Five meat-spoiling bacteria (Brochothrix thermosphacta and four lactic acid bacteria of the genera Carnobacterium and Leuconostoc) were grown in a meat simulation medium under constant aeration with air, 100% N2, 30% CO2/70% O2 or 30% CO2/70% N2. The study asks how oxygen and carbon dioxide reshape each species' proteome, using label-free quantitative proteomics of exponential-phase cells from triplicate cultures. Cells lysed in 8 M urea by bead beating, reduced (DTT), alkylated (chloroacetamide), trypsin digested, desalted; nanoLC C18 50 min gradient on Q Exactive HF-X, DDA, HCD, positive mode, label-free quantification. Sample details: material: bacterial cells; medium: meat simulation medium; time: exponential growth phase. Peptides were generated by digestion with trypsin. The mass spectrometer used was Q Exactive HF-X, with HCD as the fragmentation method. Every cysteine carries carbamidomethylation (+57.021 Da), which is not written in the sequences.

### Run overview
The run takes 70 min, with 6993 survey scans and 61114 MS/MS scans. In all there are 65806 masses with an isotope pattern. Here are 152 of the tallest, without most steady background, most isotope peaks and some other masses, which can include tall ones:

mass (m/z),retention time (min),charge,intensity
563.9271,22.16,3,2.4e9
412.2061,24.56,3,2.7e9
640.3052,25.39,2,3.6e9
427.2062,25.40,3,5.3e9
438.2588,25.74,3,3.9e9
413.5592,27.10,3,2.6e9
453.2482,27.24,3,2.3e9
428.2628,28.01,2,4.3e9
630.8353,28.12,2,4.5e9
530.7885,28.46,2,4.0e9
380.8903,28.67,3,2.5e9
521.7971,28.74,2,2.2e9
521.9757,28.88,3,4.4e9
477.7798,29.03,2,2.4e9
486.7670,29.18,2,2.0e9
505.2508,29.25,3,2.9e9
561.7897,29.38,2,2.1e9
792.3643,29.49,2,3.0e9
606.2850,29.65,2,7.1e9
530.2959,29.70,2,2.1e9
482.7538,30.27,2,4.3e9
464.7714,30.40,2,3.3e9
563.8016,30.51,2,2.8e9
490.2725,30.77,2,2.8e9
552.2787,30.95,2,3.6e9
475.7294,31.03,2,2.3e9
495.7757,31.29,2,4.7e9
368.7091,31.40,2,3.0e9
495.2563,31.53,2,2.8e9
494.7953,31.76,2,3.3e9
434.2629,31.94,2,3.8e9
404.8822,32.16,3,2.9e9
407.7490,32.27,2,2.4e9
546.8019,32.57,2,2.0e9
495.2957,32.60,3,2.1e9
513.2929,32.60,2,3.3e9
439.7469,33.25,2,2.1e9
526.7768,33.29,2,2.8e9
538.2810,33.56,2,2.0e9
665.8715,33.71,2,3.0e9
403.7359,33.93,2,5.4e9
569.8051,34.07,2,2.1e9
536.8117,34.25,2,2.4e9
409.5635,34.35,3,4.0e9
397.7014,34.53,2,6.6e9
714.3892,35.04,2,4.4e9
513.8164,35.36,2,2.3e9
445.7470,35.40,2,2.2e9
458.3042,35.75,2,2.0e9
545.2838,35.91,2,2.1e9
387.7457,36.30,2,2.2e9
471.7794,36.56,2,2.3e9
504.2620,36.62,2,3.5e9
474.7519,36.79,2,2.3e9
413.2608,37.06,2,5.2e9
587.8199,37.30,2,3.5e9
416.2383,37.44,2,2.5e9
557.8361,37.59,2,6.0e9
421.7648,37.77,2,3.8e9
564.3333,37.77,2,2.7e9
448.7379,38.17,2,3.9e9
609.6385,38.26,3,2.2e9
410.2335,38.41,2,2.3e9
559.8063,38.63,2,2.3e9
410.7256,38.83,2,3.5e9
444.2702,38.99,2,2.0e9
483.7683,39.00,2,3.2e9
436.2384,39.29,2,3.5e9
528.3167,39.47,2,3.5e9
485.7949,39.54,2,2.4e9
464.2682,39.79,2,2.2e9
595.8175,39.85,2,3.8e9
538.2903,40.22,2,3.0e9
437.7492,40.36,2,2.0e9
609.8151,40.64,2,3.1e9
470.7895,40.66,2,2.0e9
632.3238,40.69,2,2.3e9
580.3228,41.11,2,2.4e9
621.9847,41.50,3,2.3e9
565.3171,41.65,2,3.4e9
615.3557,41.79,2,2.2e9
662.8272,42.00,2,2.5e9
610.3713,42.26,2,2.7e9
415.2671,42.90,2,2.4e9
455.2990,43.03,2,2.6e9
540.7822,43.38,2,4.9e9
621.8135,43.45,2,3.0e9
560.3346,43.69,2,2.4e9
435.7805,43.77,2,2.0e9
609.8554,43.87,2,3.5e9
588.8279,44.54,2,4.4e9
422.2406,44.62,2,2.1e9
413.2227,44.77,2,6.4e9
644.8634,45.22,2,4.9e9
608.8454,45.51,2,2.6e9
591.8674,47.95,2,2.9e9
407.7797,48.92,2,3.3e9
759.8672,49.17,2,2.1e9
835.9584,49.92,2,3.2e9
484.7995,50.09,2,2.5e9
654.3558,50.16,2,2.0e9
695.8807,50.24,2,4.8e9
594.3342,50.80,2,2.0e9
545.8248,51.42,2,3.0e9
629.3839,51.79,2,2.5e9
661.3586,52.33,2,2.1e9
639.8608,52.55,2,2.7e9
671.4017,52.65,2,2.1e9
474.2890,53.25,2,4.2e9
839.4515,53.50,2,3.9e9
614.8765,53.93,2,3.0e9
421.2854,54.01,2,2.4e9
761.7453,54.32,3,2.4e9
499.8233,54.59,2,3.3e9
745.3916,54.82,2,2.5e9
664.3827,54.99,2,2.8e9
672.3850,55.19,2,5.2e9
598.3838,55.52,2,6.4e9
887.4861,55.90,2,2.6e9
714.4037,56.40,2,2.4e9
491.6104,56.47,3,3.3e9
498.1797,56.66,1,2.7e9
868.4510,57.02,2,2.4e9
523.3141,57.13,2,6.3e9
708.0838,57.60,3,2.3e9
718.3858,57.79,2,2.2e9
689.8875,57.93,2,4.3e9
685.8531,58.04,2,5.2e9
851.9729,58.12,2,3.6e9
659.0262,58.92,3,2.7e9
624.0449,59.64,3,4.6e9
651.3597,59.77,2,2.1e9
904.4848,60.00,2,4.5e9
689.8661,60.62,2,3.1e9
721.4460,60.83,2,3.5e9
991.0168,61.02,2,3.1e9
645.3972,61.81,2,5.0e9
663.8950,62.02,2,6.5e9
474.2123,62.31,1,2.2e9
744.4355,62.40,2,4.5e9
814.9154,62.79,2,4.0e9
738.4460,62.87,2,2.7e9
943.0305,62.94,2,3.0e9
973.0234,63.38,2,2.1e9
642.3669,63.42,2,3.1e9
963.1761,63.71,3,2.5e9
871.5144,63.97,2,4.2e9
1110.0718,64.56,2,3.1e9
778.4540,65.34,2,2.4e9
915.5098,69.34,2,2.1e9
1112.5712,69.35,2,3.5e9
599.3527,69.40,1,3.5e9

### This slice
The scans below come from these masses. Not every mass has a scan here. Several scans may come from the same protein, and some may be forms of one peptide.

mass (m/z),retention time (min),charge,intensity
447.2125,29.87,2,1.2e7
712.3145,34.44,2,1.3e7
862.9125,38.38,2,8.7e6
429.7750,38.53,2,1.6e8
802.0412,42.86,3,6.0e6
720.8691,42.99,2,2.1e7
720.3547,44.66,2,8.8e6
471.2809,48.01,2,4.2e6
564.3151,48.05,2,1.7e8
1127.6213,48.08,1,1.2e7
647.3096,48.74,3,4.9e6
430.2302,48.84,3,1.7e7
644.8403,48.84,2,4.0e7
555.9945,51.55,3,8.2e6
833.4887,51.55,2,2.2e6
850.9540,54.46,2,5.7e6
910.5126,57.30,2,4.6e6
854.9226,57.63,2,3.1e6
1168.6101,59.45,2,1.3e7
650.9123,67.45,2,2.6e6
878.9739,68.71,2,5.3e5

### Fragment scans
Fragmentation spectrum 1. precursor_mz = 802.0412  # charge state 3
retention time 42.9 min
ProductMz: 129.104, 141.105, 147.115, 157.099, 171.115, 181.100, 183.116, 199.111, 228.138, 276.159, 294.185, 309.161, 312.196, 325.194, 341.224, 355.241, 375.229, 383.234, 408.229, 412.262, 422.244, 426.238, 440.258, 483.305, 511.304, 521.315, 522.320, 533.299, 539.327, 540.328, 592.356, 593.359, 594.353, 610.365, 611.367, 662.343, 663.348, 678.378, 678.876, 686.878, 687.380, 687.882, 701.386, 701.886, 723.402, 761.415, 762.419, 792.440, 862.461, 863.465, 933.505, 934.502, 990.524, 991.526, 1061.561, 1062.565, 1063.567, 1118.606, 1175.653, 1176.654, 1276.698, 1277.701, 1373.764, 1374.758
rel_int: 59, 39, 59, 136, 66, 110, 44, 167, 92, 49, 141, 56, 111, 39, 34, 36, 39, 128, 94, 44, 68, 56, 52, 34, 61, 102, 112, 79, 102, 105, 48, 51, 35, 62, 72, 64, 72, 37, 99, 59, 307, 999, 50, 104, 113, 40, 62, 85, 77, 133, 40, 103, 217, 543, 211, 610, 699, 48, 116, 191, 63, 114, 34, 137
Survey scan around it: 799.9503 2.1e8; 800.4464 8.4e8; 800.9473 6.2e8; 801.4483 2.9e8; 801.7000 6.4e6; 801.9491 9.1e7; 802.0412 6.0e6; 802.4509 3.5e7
Best candidate: no peptide assigned

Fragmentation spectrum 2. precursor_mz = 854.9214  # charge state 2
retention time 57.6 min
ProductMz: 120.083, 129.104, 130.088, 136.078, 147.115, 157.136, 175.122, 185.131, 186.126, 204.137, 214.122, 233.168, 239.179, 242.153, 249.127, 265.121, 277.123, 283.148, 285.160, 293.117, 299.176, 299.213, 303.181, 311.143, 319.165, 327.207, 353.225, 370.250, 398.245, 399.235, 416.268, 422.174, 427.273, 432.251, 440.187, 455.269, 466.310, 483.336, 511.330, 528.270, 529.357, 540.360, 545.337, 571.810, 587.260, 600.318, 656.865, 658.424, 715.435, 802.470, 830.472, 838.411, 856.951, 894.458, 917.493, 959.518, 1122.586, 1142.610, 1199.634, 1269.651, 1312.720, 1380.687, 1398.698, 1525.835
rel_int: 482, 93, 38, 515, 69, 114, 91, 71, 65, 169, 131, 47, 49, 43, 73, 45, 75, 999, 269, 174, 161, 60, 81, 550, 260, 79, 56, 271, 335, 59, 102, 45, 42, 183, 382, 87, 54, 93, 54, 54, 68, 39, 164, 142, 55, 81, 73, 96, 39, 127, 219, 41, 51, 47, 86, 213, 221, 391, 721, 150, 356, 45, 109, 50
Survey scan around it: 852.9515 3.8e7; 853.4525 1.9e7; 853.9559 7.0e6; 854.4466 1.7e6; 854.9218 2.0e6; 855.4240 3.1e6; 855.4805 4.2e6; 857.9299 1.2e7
Best candidate: FYEFYEGDILIDGK
Confidence in the match: almost certain
What each peak is: {"120.08": "F immonium", "129.10": "y1-H2O", "130.09": "y1-NH3", "136.08": "Y immonium", "147.12": "y1", "186.13": "y2-H2O", "204.14": "y2", "249.13": "int. EF-CO", "265.12": "int. YE-CO", "277.12": "int. EF", "283.15": "a2", "293.12": "int. YE", "311.14": "b2", "319.17": "y3", "422.17": "b3-H2O", "432.25": "y4", "440.19": "b3", "545.34": "y5", "587.26": "b4", "658.42": "y6", "830.47": "y8", "959.52": "y9", "1122.59": "y10", "1269.65": "y11", "1380.69": "y12-H2O", "1398.70": "y12"}

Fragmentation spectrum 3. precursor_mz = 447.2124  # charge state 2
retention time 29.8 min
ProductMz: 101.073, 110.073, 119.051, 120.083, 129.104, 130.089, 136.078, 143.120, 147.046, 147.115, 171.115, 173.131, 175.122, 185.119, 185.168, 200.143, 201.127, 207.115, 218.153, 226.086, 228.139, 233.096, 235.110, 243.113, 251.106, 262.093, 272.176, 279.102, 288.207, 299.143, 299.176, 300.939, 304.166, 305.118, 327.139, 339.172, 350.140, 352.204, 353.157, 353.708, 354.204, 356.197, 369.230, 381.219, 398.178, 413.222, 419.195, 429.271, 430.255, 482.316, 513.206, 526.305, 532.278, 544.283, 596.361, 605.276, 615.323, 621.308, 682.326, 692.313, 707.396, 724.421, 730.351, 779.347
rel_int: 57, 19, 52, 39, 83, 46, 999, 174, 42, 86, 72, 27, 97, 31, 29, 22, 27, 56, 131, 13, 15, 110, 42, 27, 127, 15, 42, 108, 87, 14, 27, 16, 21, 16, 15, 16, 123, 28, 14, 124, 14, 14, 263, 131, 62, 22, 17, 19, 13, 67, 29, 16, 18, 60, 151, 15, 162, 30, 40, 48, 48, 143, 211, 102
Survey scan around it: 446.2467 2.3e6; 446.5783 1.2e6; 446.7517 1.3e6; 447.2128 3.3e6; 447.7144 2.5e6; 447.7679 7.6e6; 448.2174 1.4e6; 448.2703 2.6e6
Best candidate: YDAYYAK
Confidence in the match: almost certain
What each peak is: {"129.10": "y1-H2O", "130.09": "y1-NH3", "136.08": "Y immonium", "147.12": "y1", "200.14": "y2-H2O", "201.13": "y2-NH3", "207.12": "int. AY-CO", "218.15": "y2", "235.11": "int. AY", "251.11": "a2", "279.10": "b2", "299.14": "int. YY-CO", "327.14": "int. YY", "350.14": "b3", "381.22": "y3", "398.18": "int. AYY", "513.21": "b4", "544.28": "y4", "615.32": "y5", "730.35": "y6"}
Apparently also in the isolation window: AVQNLPPR/2 at m/z 447.77, with b2 171.12, y1 175.12, y2 272.18, b3 299.18, y3 369.23, b4 413.22, y4 482.32, b5 526.31, y5 596.36, y6 724.42

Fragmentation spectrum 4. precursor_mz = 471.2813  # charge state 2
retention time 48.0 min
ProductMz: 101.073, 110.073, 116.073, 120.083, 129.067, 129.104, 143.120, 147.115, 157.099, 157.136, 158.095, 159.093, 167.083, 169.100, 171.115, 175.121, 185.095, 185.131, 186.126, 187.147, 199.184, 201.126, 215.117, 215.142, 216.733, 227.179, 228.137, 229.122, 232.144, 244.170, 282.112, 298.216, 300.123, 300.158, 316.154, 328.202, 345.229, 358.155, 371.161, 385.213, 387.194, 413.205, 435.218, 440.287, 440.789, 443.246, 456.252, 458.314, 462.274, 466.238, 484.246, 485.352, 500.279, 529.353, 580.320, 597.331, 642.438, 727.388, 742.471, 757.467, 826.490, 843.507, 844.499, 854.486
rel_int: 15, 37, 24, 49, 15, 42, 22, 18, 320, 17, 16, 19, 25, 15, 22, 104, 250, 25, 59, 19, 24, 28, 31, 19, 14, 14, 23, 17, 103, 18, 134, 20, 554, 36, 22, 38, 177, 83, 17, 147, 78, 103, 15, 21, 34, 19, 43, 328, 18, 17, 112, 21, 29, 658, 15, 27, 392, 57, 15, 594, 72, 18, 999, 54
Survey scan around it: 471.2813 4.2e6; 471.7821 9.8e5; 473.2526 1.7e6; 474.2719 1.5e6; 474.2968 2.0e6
Best candidate: PSDLAIIGR
Confidence in the match: almost certain
What each peak is: {"143.12": "int. IG-CO", "157.10": "a2", "157.14": "int. LA-CO", "158.10": "y1-NH3", "167.08": "b2-H2O", "171.12": "int. IG", "175.12": "y1", "185.10": "b2", "185.13": "int. LA", "199.18": "int. II-CO", "201.13": "int. DL-CO", "215.12": "y2-NH3", "227.18": "int. II", "229.12": "int. DL", "232.14": "y2", "282.11": "b3-H2O", "298.22": "int. LAI", "300.12": "b3", "300.16": "int. DLA", "316.15": "int. SDL", "328.20": "y3-NH3", "345.23": "y3", "385.21": "a4", "387.19": "int. SDLA", "413.21": "b4", "456.25": "a5", "458.31": "y4", "462.27": "precursor-H2O++", "466.24": "b5-H2O", "484.25": "b5", "529.35": "y5", "597.33": "b6", "642.44": "y6", "757.47": "y7", "826.49": "y8-H2O", "844.50": "y8"}

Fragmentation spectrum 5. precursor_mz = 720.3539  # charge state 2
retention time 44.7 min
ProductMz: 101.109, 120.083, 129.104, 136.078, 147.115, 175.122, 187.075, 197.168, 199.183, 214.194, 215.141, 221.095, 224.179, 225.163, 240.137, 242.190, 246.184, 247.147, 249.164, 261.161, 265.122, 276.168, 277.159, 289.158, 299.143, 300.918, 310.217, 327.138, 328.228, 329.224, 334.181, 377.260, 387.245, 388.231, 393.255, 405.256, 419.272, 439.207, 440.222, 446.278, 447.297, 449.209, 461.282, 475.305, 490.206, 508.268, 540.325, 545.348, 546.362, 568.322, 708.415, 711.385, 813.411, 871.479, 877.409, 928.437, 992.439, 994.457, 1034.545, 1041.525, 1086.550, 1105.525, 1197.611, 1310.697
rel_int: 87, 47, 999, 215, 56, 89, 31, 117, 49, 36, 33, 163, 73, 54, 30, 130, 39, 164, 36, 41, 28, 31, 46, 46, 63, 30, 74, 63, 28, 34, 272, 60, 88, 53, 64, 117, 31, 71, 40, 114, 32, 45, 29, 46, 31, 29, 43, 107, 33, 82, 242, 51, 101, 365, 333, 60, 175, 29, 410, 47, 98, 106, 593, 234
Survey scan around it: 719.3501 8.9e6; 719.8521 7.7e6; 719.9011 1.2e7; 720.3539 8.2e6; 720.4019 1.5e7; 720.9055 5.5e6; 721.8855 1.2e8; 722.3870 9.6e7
Best candidate: YGIIDPEM[Oxidation]EVEK isolated at M+1
Confidence in the match: more likely than not
What each peak is: {"101.11": "K immonium", "129.10": "y1-H2O", "136.08": "Y immonium", "147.12": "y1", "221.10": "b2", "334.18": "b3", "439.21": "y7++", "813.41": "y7-CH4SO", "877.41": "y7", "928.44": "y8-CH4SO", "992.44": "y8", "1041.53": "y9-CH4SO", "1105.53": "y9"}

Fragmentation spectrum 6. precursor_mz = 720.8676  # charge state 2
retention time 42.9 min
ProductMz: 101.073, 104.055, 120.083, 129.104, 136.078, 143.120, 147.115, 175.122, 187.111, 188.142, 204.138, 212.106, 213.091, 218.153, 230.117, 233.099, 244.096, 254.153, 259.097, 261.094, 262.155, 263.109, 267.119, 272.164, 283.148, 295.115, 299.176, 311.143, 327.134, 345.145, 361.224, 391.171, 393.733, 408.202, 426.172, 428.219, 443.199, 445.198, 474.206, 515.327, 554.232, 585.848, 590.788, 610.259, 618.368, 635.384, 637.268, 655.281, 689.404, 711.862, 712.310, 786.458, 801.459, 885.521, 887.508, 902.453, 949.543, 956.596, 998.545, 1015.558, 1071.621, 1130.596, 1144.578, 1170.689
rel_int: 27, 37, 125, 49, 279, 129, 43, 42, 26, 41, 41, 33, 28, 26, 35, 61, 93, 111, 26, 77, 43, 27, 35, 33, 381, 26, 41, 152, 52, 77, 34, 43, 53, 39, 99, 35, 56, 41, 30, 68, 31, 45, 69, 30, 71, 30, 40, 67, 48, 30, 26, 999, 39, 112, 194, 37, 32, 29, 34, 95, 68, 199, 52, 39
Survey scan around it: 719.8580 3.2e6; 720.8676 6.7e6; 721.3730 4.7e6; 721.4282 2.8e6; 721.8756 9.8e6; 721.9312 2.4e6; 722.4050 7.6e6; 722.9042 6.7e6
Best candidate: YFDQTPAGSIVSR
Confidence in the match: almost certain
What each peak is: {"101.07": "Q immonium", "120.08": "F immonium", "136.08": "Y immonium", "175.12": "y1", "187.11": "int. VS", "212.11": "int. QT-H2O", "230.12": "int. QT", "244.10": "int. DQ", "262.16": "y2", "283.15": "a2", "311.14": "b2", "327.13": "int. DQT-H2O", "345.15": "int. DQT", "361.22": "y3", "393.73": "y8++", "426.17": "b3", "554.23": "b4", "618.37": "y6", "637.27": "b5-H2O", "655.28": "b5", "689.40": "y7", "711.86": "precursor-H2O++", "786.46": "y8", "887.51": "y9", "998.55": "y10-NH3", "1015.56": "y10", "1130.60": "y11"}
Apparently also in the isolation window: ATVVDAEKLPTLGK/2 at m/z 721.43, with y1 147.12, y2 204.14, b3 272.16, y5 515.33, y9 956.60, y10 1071.62, y11 1170.69

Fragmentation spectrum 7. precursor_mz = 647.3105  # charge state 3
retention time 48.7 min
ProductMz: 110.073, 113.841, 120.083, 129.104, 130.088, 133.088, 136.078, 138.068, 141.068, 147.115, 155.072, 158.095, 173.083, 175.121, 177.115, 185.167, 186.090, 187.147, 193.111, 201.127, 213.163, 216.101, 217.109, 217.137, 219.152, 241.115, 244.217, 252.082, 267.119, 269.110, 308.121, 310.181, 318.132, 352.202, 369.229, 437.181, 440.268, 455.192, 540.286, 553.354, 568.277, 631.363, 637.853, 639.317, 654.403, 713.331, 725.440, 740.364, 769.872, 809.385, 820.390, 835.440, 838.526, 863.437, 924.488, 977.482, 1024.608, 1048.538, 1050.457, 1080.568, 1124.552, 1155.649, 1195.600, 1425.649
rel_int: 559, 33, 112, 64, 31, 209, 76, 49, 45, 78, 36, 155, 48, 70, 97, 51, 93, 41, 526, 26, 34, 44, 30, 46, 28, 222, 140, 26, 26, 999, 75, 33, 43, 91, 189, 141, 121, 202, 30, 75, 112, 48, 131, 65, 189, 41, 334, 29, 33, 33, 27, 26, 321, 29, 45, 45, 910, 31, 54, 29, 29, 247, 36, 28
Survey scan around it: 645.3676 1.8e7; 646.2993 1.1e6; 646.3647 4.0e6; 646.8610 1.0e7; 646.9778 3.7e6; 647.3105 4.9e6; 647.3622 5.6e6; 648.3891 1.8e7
Best candidate: NANTIDDAFNYDKFYK isolated at M+1
Confidence in the match: highly likely
What each peak is: {"120.08": "F immonium", "129.10": "y1-H2O", "130.09": "y1-NH3", "136.08": "Y immonium", "147.12": "y1", "158.10": "a2", "186.09": "b2", "310.18": "y2", "713.33": "y11++", "769.87": "y12++", "820.39": "y13++", "863.44": "y6", "977.48": "y7", "1124.55": "y8", "1195.60": "y9", "1425.65": "y11"}

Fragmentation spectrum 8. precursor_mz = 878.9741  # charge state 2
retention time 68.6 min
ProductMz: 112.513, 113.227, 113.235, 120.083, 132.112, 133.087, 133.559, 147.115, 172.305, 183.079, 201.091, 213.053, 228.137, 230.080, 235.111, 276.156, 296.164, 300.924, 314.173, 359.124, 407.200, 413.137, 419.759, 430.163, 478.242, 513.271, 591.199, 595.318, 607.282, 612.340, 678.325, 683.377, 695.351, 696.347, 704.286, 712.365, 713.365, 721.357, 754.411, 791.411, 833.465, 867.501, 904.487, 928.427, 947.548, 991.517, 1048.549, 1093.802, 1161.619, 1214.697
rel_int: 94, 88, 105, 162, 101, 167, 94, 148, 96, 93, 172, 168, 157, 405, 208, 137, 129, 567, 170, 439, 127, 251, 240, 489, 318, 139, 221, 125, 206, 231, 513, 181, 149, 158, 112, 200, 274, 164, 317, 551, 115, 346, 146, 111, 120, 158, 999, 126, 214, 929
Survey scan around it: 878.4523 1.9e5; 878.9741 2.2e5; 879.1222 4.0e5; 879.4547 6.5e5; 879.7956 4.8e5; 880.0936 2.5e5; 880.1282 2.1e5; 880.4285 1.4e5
Best candidate: DNEALPAVLIYYTFK
Confidence in the match: highly likely
What each peak is: {"120.08": "F immonium", "147.12": "y1", "213.05": "b2-NH3", "230.08": "b2", "296.16": "int. EAL-H2O", "314.17": "int. EAL", "359.12": "b3", "413.14": "b4-NH3", "430.16": "b4", "1214.70": "y10"}

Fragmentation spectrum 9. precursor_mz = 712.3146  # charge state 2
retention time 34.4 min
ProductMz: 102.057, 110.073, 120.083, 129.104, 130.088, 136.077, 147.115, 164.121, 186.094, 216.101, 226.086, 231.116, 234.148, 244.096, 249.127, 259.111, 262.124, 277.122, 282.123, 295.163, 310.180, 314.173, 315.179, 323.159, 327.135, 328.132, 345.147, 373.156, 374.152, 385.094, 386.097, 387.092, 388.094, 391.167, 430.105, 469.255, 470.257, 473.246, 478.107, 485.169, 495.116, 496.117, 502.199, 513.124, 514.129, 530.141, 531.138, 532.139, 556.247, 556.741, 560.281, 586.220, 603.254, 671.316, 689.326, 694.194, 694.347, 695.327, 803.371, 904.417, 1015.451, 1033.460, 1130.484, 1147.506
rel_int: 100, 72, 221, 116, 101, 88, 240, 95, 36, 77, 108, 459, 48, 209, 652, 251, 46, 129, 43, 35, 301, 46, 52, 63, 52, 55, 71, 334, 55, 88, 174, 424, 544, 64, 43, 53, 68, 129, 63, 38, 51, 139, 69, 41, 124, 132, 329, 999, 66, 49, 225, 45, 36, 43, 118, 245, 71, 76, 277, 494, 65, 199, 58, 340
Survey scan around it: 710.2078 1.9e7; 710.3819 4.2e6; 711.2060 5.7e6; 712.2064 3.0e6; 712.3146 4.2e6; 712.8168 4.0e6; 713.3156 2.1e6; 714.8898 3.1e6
Best candidate: EFNETNESYYK
Confidence in the match: almost certain
What each peak is: {"102.06": "a1", "120.08": "F immonium", "129.10": "y1-H2O", "130.09": "y1-NH3", "136.08": "Y immonium", "147.12": "y1", "216.10": "int. TN", "226.09": "int. NE-H2O", "244.10": "int. NE", "249.13": "a2", "259.11": "b2-H2O", "262.12": "int. FN", "277.12": "b2", "310.18": "y2", "327.14": "int. NET-H2O", "345.15": "int. NET", "373.16": "b3-H2O", "391.17": "b3", "473.25": "y3", "502.20": "b4-H2O", "560.28": "y4", "603.25": "b5-H2O", "671.32": "y5-H2O", "689.33": "y5", "803.37": "y6", "904.42": "y7", "1015.45": "y8-H2O", "1033.46": "y8", "1130.48": "y9-NH3", "1147.51": "y9"}

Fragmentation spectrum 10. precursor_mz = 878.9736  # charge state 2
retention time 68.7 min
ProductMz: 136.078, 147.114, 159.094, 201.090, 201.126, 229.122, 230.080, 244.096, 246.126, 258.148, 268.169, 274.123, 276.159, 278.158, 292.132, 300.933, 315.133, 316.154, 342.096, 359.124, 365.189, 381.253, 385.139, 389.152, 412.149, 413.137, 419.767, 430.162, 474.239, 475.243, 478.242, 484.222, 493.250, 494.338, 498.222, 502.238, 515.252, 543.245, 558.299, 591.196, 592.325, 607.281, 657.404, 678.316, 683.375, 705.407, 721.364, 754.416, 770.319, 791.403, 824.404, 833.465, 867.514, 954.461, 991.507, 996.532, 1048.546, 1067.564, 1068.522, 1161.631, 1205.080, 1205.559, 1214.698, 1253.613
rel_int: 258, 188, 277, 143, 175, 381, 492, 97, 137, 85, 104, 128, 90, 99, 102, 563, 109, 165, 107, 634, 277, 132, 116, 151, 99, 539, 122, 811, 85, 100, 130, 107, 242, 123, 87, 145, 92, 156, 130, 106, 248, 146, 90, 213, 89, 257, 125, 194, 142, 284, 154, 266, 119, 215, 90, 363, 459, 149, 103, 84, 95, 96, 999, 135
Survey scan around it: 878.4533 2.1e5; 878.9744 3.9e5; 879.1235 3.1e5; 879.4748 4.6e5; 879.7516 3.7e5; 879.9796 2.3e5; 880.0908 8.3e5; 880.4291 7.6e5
Same precursor as scan 8 and at about the same time. The peaks in common include scan 8's b2, b3, b4, y1 and y10.
Best candidate: DNEALPAVLIYYTFK
Confidence in the match: almost certain
What each peak is: {"136.08": "Y immonium", "147.11": "y1", "230.08": "b2", "268.17": "int. PAV", "315.13": "int. NEA", "342.10": "b3-NH3", "359.12": "b3", "381.25": "int. LPAV", "412.15": "b4-H2O", "413.14": "b4-NH3", "430.16": "b4", "494.34": "int. PAVLI", "515.25": "a5", "543.25": "b5", "558.30": "y4", "657.40": "int. PAVLIY", "721.36": "y5", "1214.70": "y10"}
Apparently also in the isolation window: IDSWLDPYHDAADAAYQLVQSMK/3 at m/z 879.76, with b2 229.12, y2 278.16, b3 316.15, y3 365.19, y4 493.25, b4 502.24, y6 705.41, y7 833.47, y8 996.53, y9 1067.56

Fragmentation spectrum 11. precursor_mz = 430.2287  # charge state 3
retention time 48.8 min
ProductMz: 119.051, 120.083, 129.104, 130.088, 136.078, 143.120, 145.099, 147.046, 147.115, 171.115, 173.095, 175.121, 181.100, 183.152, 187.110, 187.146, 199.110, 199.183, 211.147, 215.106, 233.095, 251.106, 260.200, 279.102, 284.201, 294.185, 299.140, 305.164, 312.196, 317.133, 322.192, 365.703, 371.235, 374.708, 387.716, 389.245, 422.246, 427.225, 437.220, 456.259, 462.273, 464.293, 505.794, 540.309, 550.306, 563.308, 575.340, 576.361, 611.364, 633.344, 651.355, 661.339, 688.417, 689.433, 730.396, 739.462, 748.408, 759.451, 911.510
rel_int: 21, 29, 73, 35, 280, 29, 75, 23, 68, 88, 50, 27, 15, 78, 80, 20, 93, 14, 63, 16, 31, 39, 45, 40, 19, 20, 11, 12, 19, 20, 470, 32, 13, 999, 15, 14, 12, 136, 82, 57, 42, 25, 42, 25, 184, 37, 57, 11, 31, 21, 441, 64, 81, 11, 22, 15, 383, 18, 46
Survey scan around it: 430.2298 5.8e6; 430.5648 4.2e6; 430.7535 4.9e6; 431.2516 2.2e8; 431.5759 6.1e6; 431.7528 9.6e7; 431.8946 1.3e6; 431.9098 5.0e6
Best candidate: YDVGDKFGFLK
Confidence in the match: almost certain
What each peak is: {"120.08": "F immonium", "129.10": "y1-H2O", "130.09": "y1-NH3", "136.08": "Y immonium", "147.12": "y1", "251.11": "a2", "260.20": "y2", "279.10": "b2", "456.26": "y8++", "464.29": "y4", "505.79": "y9++", "563.31": "y10++", "611.36": "y5", "739.46": "y6", "911.51": "y8"}

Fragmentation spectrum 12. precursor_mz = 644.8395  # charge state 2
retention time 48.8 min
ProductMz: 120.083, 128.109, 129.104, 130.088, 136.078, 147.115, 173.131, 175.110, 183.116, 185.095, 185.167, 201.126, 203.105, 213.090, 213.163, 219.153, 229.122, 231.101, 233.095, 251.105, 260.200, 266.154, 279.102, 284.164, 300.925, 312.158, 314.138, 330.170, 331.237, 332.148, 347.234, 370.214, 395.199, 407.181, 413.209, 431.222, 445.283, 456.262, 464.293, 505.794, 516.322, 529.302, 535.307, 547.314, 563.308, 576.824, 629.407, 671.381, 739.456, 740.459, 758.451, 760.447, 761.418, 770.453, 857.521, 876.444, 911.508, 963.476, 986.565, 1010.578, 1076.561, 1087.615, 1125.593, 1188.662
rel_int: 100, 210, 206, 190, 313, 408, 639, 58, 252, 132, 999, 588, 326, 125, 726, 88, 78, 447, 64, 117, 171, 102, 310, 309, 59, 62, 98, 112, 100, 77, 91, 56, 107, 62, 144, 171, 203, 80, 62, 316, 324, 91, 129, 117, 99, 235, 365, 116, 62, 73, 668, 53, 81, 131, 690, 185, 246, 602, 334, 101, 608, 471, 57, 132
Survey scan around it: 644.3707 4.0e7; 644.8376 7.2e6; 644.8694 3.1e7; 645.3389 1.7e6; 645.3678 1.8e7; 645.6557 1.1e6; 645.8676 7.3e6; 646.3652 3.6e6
The same neutral mass as scan 11, in a different charge state and at about the same time. Shared peaks include that scan's y1, y2, y4, y6, y8, y8++, y9++ and y10++.
Best candidate: YDVGDKFGFLK
Confidence in the match: almost certain
What each peak is: {"120.08": "F immonium", "129.10": "y1-H2O", "130.09": "y1-NH3", "136.08": "Y immonium", "147.12": "y1", "251.11": "a2", "260.20": "y2", "279.10": "b2", "456.26": "y8++", "464.29": "y4", "505.79": "y9++", "563.31": "y10++", "739.46": "y6", "911.51": "y8", "1010.58": "y9"}
Apparently also in the isolation window: VTTEVELANALK/2 at m/z 644.37, with b2 201.13, y3 331.24, b4 431.22, y4 445.28, y5 516.32, y6 629.41, y7 758.45, y8 857.52, y9 986.57, y10 1087.62, y11 1188.66

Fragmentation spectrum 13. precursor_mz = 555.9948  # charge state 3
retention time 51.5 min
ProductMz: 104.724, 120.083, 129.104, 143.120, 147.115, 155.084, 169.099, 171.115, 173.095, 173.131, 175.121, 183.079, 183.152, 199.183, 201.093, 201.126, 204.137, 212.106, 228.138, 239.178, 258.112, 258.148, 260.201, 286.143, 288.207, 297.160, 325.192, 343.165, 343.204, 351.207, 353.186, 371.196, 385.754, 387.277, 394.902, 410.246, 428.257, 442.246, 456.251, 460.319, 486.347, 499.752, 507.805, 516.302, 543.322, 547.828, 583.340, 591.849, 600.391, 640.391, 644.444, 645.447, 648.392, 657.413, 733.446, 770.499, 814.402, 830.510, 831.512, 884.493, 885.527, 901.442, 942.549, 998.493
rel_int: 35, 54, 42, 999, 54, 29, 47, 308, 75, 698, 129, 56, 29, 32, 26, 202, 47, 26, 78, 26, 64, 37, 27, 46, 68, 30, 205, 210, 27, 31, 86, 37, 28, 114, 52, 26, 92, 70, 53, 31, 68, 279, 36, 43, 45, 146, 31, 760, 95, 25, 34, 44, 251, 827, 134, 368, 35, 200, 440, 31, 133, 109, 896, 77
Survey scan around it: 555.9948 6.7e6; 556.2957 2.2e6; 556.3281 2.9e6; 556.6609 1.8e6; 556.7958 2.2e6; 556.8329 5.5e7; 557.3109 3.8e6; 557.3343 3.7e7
Best candidate: EAGIIPAIATGRPPFR
Confidence in the match: almost certain
What each peak is: {"120.08": "F immonium", "173.10": "a2", "175.12": "y1", "183.08": "b2-H2O", "201.09": "b2", "258.11": "b3", "343.20": "a4", "353.19": "b4-H2O", "371.20": "b4", "507.81": "y9++", "516.30": "y4", "543.32": "y10++", "583.34": "y11-NH3++", "591.85": "y11++", "648.39": "y12++", "733.45": "y14++", "884.49": "y8-NH3"}

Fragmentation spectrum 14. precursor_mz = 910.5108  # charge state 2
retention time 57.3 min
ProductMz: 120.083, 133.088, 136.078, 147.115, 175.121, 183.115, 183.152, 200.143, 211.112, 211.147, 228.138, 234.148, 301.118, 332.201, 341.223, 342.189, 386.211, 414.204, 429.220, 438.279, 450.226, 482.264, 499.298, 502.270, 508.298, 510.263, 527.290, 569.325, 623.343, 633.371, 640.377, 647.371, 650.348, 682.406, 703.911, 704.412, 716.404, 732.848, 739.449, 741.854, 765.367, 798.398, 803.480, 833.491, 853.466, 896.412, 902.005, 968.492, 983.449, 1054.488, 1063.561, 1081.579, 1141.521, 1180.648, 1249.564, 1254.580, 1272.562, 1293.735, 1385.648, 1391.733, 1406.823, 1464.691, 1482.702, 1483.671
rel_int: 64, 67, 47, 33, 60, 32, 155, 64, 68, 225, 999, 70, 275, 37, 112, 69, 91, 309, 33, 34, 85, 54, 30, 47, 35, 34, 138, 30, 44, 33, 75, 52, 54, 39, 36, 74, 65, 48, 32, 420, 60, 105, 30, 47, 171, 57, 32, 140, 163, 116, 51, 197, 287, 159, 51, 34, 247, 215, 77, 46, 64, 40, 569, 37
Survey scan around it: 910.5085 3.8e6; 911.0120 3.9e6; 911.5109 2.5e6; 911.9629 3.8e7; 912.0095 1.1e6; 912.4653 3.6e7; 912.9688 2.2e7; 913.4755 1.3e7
Best candidate: DANLILVLDHGEIIER
Confidence in the match: almost certain
What each peak is: {"175.12": "y1", "301.12": "b3", "341.22": "int. NLI", "386.21": "a4", "414.20": "b4", "499.30": "a5", "510.26": "b5-NH3", "527.29": "b5", "623.34": "b6-NH3", "640.38": "b6", "647.37": "y11++", "703.91": "y12++", "716.40": "y6", "739.45": "b7", "853.47": "y7", "902.01": "precursor-NH3++", "968.49": "y8", "1063.56": "y9-H2O", "1081.58": "y9", "1180.65": "y10", "1293.74": "y11", "1406.82": "y12"}

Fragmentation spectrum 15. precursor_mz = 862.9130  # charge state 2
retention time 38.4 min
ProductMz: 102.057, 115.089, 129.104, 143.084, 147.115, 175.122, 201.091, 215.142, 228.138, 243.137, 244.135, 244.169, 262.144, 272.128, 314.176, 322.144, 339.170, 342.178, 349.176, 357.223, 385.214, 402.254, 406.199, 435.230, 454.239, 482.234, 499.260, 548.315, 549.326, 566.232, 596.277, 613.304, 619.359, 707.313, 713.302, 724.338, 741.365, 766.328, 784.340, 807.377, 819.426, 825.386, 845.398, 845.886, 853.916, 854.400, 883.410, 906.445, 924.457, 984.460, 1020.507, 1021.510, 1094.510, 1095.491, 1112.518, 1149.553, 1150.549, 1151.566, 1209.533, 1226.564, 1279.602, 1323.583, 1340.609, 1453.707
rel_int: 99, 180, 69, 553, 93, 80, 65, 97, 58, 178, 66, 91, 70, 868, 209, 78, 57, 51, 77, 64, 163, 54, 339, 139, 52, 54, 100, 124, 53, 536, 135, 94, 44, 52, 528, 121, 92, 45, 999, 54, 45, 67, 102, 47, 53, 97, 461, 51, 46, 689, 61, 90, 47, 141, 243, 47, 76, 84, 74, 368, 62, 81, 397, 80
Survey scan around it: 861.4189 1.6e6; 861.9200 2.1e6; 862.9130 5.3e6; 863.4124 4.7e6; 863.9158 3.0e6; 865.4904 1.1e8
Best candidate: AAELNNQTVAFCGSDK
Confidence in the match: almost certain
What each peak is: {"102.06": "E immonium", "115.09": "a2", "129.10": "y1-H2O", "143.08": "b2", "147.12": "y1", "201.09": "int. AE", "228.14": "int. LN", "244.14": "a3", "262.14": "y2", "272.13": "b3", "349.18": "y3", "385.21": "b4", "406.20": "y4", "482.23": "b5-NH3", "499.26": "b5", "566.23": "y5", "596.28": "b6-NH3", "613.30": "b6", "713.30": "y6", "724.34": "b7-NH3", "741.37": "b7", "766.33": "y7-H2O", "784.34": "y7", "825.39": "b8-NH3", "854.40": "precursor-NH3++", "883.41": "y8", "924.46": "b9-NH3", "984.46": "y9", "1094.51": "y10-H2O", "1095.49": "y10-NH3", "1112.52": "y10", "1209.53": "y11-NH3", "1226.56": "y11", "1323.58": "y12-NH3", "1340.61": "y12", "1453.71": "y13"}
Apparently also in the isolation window: LEAMQESTDSEVQVR/2 at m/z 861.42, with y1 175.12, b2 243.14, b3 314.18, y3 402.25, y9 1020.51, y10 1149.55

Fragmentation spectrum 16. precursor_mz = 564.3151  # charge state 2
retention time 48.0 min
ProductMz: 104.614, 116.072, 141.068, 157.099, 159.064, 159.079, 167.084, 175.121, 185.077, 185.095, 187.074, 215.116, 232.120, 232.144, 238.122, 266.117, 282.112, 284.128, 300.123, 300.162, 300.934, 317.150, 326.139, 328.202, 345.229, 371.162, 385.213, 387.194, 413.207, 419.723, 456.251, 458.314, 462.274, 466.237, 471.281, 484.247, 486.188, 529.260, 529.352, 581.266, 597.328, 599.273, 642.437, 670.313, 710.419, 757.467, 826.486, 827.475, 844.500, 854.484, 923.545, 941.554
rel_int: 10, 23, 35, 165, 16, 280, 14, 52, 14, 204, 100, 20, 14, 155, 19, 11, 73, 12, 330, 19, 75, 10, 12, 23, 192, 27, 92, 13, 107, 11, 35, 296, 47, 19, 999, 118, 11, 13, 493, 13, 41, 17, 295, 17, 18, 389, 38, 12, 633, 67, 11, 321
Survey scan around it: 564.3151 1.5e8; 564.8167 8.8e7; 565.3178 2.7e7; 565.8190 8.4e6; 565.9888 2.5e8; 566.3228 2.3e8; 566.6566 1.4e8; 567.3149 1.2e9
Compared with scan 4, this peptide measures about 186.07 Da heavier. The peaks in common include that scan's y1, y2, y3, y4, y5, y6, y7 and y8. Moved by the same mass: scan 4's b2 to 371.16 (b4 here), b3 to 486.19 (b5 here), b4 to 599.27 (b6 here), b5 to 670.31 (b7 here).
Best candidate: DAPSDLAIIGR
Confidence in the match: almost certain
What each peak is: {"157.10": "int. PS-CO", "159.08": "a2", "167.08": "int. PS-H2O", "175.12": "y1", "185.10": "int. PS", "187.07": "b2", "215.12": "y2-NH3", "232.14": "y2", "266.12": "b3-H2O", "282.11": "int. PSD-H2O", "284.13": "b3", "300.12": "int. PSD", "300.16": "int. DLA", "328.20": "y3-NH3", "345.23": "y3", "371.16": "b4", "387.19": "int. SDLA", "413.21": "int. PSDL", "458.31": "y4", "462.27": "y9-H2O++", "471.28": "y9++", "484.25": "int. PSDLA", "486.19": "b5", "529.35": "y5", "581.27": "b6-H2O", "597.33": "int. PSDLAI", "599.27": "b6", "642.44": "y6", "670.31": "b7", "757.47": "y7", "826.49": "y8-H2O", "827.48": "y8-NH3", "844.50": "y8", "923.55": "y9-H2O", "941.55": "y9"}

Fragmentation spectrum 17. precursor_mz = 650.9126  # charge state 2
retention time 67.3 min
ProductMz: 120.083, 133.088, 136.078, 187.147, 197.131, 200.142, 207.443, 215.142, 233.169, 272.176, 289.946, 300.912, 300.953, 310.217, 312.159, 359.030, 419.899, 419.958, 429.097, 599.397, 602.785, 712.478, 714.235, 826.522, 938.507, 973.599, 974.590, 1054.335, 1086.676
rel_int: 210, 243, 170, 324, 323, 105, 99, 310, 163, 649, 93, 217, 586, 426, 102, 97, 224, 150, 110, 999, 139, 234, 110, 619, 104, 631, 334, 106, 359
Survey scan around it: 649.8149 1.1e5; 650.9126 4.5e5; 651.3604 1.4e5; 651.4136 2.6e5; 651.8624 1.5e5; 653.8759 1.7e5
Best candidate: none found

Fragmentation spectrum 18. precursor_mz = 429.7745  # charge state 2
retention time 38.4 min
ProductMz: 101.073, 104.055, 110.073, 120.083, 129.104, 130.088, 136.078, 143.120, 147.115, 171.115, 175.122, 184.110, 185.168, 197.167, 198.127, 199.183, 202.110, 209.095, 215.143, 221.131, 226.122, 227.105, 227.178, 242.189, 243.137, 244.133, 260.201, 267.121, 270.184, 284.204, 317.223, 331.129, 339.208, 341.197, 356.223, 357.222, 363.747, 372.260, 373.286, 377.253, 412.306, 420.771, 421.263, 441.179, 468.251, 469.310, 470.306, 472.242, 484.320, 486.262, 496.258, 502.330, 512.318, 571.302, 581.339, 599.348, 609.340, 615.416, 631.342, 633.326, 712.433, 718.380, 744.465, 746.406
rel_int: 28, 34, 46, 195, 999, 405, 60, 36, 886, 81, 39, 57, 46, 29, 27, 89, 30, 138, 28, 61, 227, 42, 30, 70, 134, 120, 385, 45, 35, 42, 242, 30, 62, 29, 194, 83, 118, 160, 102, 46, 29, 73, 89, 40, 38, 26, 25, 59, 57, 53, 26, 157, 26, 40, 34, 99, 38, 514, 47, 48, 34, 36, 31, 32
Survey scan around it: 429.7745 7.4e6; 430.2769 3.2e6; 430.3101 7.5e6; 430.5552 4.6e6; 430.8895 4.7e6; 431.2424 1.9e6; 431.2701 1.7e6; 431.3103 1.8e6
Best candidate: DKLELLK
Confidence in the match: almost certain
What each peak is: {"129.10": "y1-H2O", "130.09": "y1-NH3", "147.12": "y1", "199.18": "int. LL-CO", "215.14": "int. LE-CO", "226.12": "b2-H2O", "227.11": "b2-NH3", "227.18": "int. LL", "242.19": "y2-H2O", "243.14": "int. LE", "244.13": "b2", "260.20": "y2", "339.21": "b3-H2O", "356.22": "int. LEL", "357.22": "b3", "363.75": "y6-NH3++", "372.26": "y6++", "373.29": "y3", "420.77": "precursor-H2O++", "421.26": "precursor-NH3++", "468.25": "b4-H2O", "469.31": "int. LELL", "484.32": "y4-H2O", "486.26": "b4", "502.33": "y4", "581.34": "b5-H2O", "599.35": "b5", "615.42": "y5", "712.43": "b6"}
Apparently also in the isolation window: QSDQIFVMGHK/3 at m/z 430.56, with b3 331.13, y3 341.20, y4 472.24, y6 718.38

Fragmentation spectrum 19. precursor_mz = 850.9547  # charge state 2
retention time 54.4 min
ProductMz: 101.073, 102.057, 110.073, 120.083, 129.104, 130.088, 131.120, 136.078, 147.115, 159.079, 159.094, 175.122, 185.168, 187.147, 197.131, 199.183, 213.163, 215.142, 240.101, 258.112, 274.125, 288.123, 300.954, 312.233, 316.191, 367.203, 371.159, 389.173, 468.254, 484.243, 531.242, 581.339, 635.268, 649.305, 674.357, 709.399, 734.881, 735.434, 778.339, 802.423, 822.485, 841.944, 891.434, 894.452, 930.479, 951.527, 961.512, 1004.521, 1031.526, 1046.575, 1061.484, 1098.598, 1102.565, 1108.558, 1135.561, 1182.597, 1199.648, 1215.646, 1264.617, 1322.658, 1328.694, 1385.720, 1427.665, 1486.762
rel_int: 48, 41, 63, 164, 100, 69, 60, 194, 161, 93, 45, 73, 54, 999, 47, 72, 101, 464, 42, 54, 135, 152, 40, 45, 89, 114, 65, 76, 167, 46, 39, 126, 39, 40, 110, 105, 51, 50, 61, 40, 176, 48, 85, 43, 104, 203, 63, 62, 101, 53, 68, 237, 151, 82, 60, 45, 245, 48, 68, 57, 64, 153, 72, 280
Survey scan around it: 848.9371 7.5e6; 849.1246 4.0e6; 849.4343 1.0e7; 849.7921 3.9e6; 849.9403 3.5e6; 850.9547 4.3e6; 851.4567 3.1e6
Best candidate: TITGETFELQLTGYK
Confidence in the match: almost certain
What each peak is: {"101.07": "Q immonium", "102.06": "E immonium", "120.08": "F immonium", "129.10": "y1-H2O", "130.09": "y1-NH3", "136.08": "Y immonium", "147.12": "y1", "159.08": "int. TG", "187.15": "a2", "197.13": "b2-H2O", "215.14": "b2", "288.12": "int. TGE", "316.19": "b3", "367.20": "y3", "389.17": "int. TGET", "468.25": "y4", "484.24": "b5-H2O", "581.34": "y5", "709.40": "y6", "734.88": "y13-H2O++", "822.49": "y7", "841.94": "precursor-H2O++", "951.53": "y8", "1098.60": "y9", "1102.57": "b10-H2O", "1199.65": "y10", "1215.65": "b11-H2O", "1328.69": "y11", "1385.72": "y12", "1486.76": "y13"}

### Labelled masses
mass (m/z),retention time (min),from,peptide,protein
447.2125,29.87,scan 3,YDAYYAK,Cof-type HAD-IIB family hydrolase (A0AAW8R5W2)
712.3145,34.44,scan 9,EFNETNESYYK,Multidrug ABC transporter ATP-binding protein (A0A7Z8CX73)
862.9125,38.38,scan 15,AAELNNQTVAFCGSDK,Cof-type HAD-IIB family hydrolase (A0AAW8R5W2)
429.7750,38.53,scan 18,DKLELLK,galU
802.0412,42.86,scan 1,no label,-
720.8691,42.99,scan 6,YFDQTPAGSIVSR,Multidrug ABC transporter ATP-binding protein (A0A7Z8CX73)
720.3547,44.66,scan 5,YGIIDPEM[Oxidation]EVEK isolated at M+1 (uncertain),"galU, if the peptide is right"
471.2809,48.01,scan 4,PSDLAIIGR,galU
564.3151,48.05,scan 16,DAPSDLAIIGR,galU
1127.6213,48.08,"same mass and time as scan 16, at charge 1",DAPSDLAIIGR,galU
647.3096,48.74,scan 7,NANTIDDAFNYDKFYK isolated at M+1,DUF5067 domain-containing protein (A0A7Z8D010)
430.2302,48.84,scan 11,YDVGDKFGFLK,galU
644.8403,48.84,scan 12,YDVGDKFGFLK,galU
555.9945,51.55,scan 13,EAGIIPAIATGRPPFR,Cof-type HAD-IIB family hydrolase (A0AAW8R5W2)
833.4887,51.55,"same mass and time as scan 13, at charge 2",EAGIIPAIATGRPPFR,Cof-type HAD-IIB family hydrolase (A0AAW8R5W2)
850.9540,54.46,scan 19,TITGETFELQLTGYK,DUF5067 domain-containing protein (A0A7Z8D010)
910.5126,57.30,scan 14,DANLILVLDHGEIIER,Multidrug ABC transporter ATP-binding protein (A0A7Z8CX73)
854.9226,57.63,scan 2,FYEFYEGDILIDGK,Multidrug ABC transporter ATP-binding protein (A0A7Z8CX73)
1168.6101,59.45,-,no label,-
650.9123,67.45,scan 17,no label,-
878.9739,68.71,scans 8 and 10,DNEALPAVLIYYTFK,DUF5067 domain-containing protein (A0A7Z8D010)

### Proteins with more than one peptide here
- Scans 2, 6, 9 and 14: 4 peptides of Multidrug ABC transporter ATP-binding protein (CKN69_09330, A0A7Z8CX73). These scans cover residues 123-135, 236-246, 401-414 and 552-567 of its 592 residues.
- Scans 3, 13 and 15: 3 peptides of Cof-type HAD-IIB family hydrolase (MX635_02145, A0AAW8R5W2). These scans cover residues 33-48, 92-107 and 173-179 of its 279 residues.
- Scans 4, 11, 12, 16 and 18: 4 peptides of UTP--glucose-1-phosphate uridylyltransferase (galU, A0A2R7ZYQ2). These scans cover residues 82-88, 196-206 and 253-263 of its 308 residues. Scan 5 may belong here too.
- Scans 7, 8, 10 and 19: 3 peptides of DUF5067 domain-containing protein (CKN69_03920, A0A7Z8D010). These scans cover residues 26-41, 45-59 and 63-77 of its 182 residues.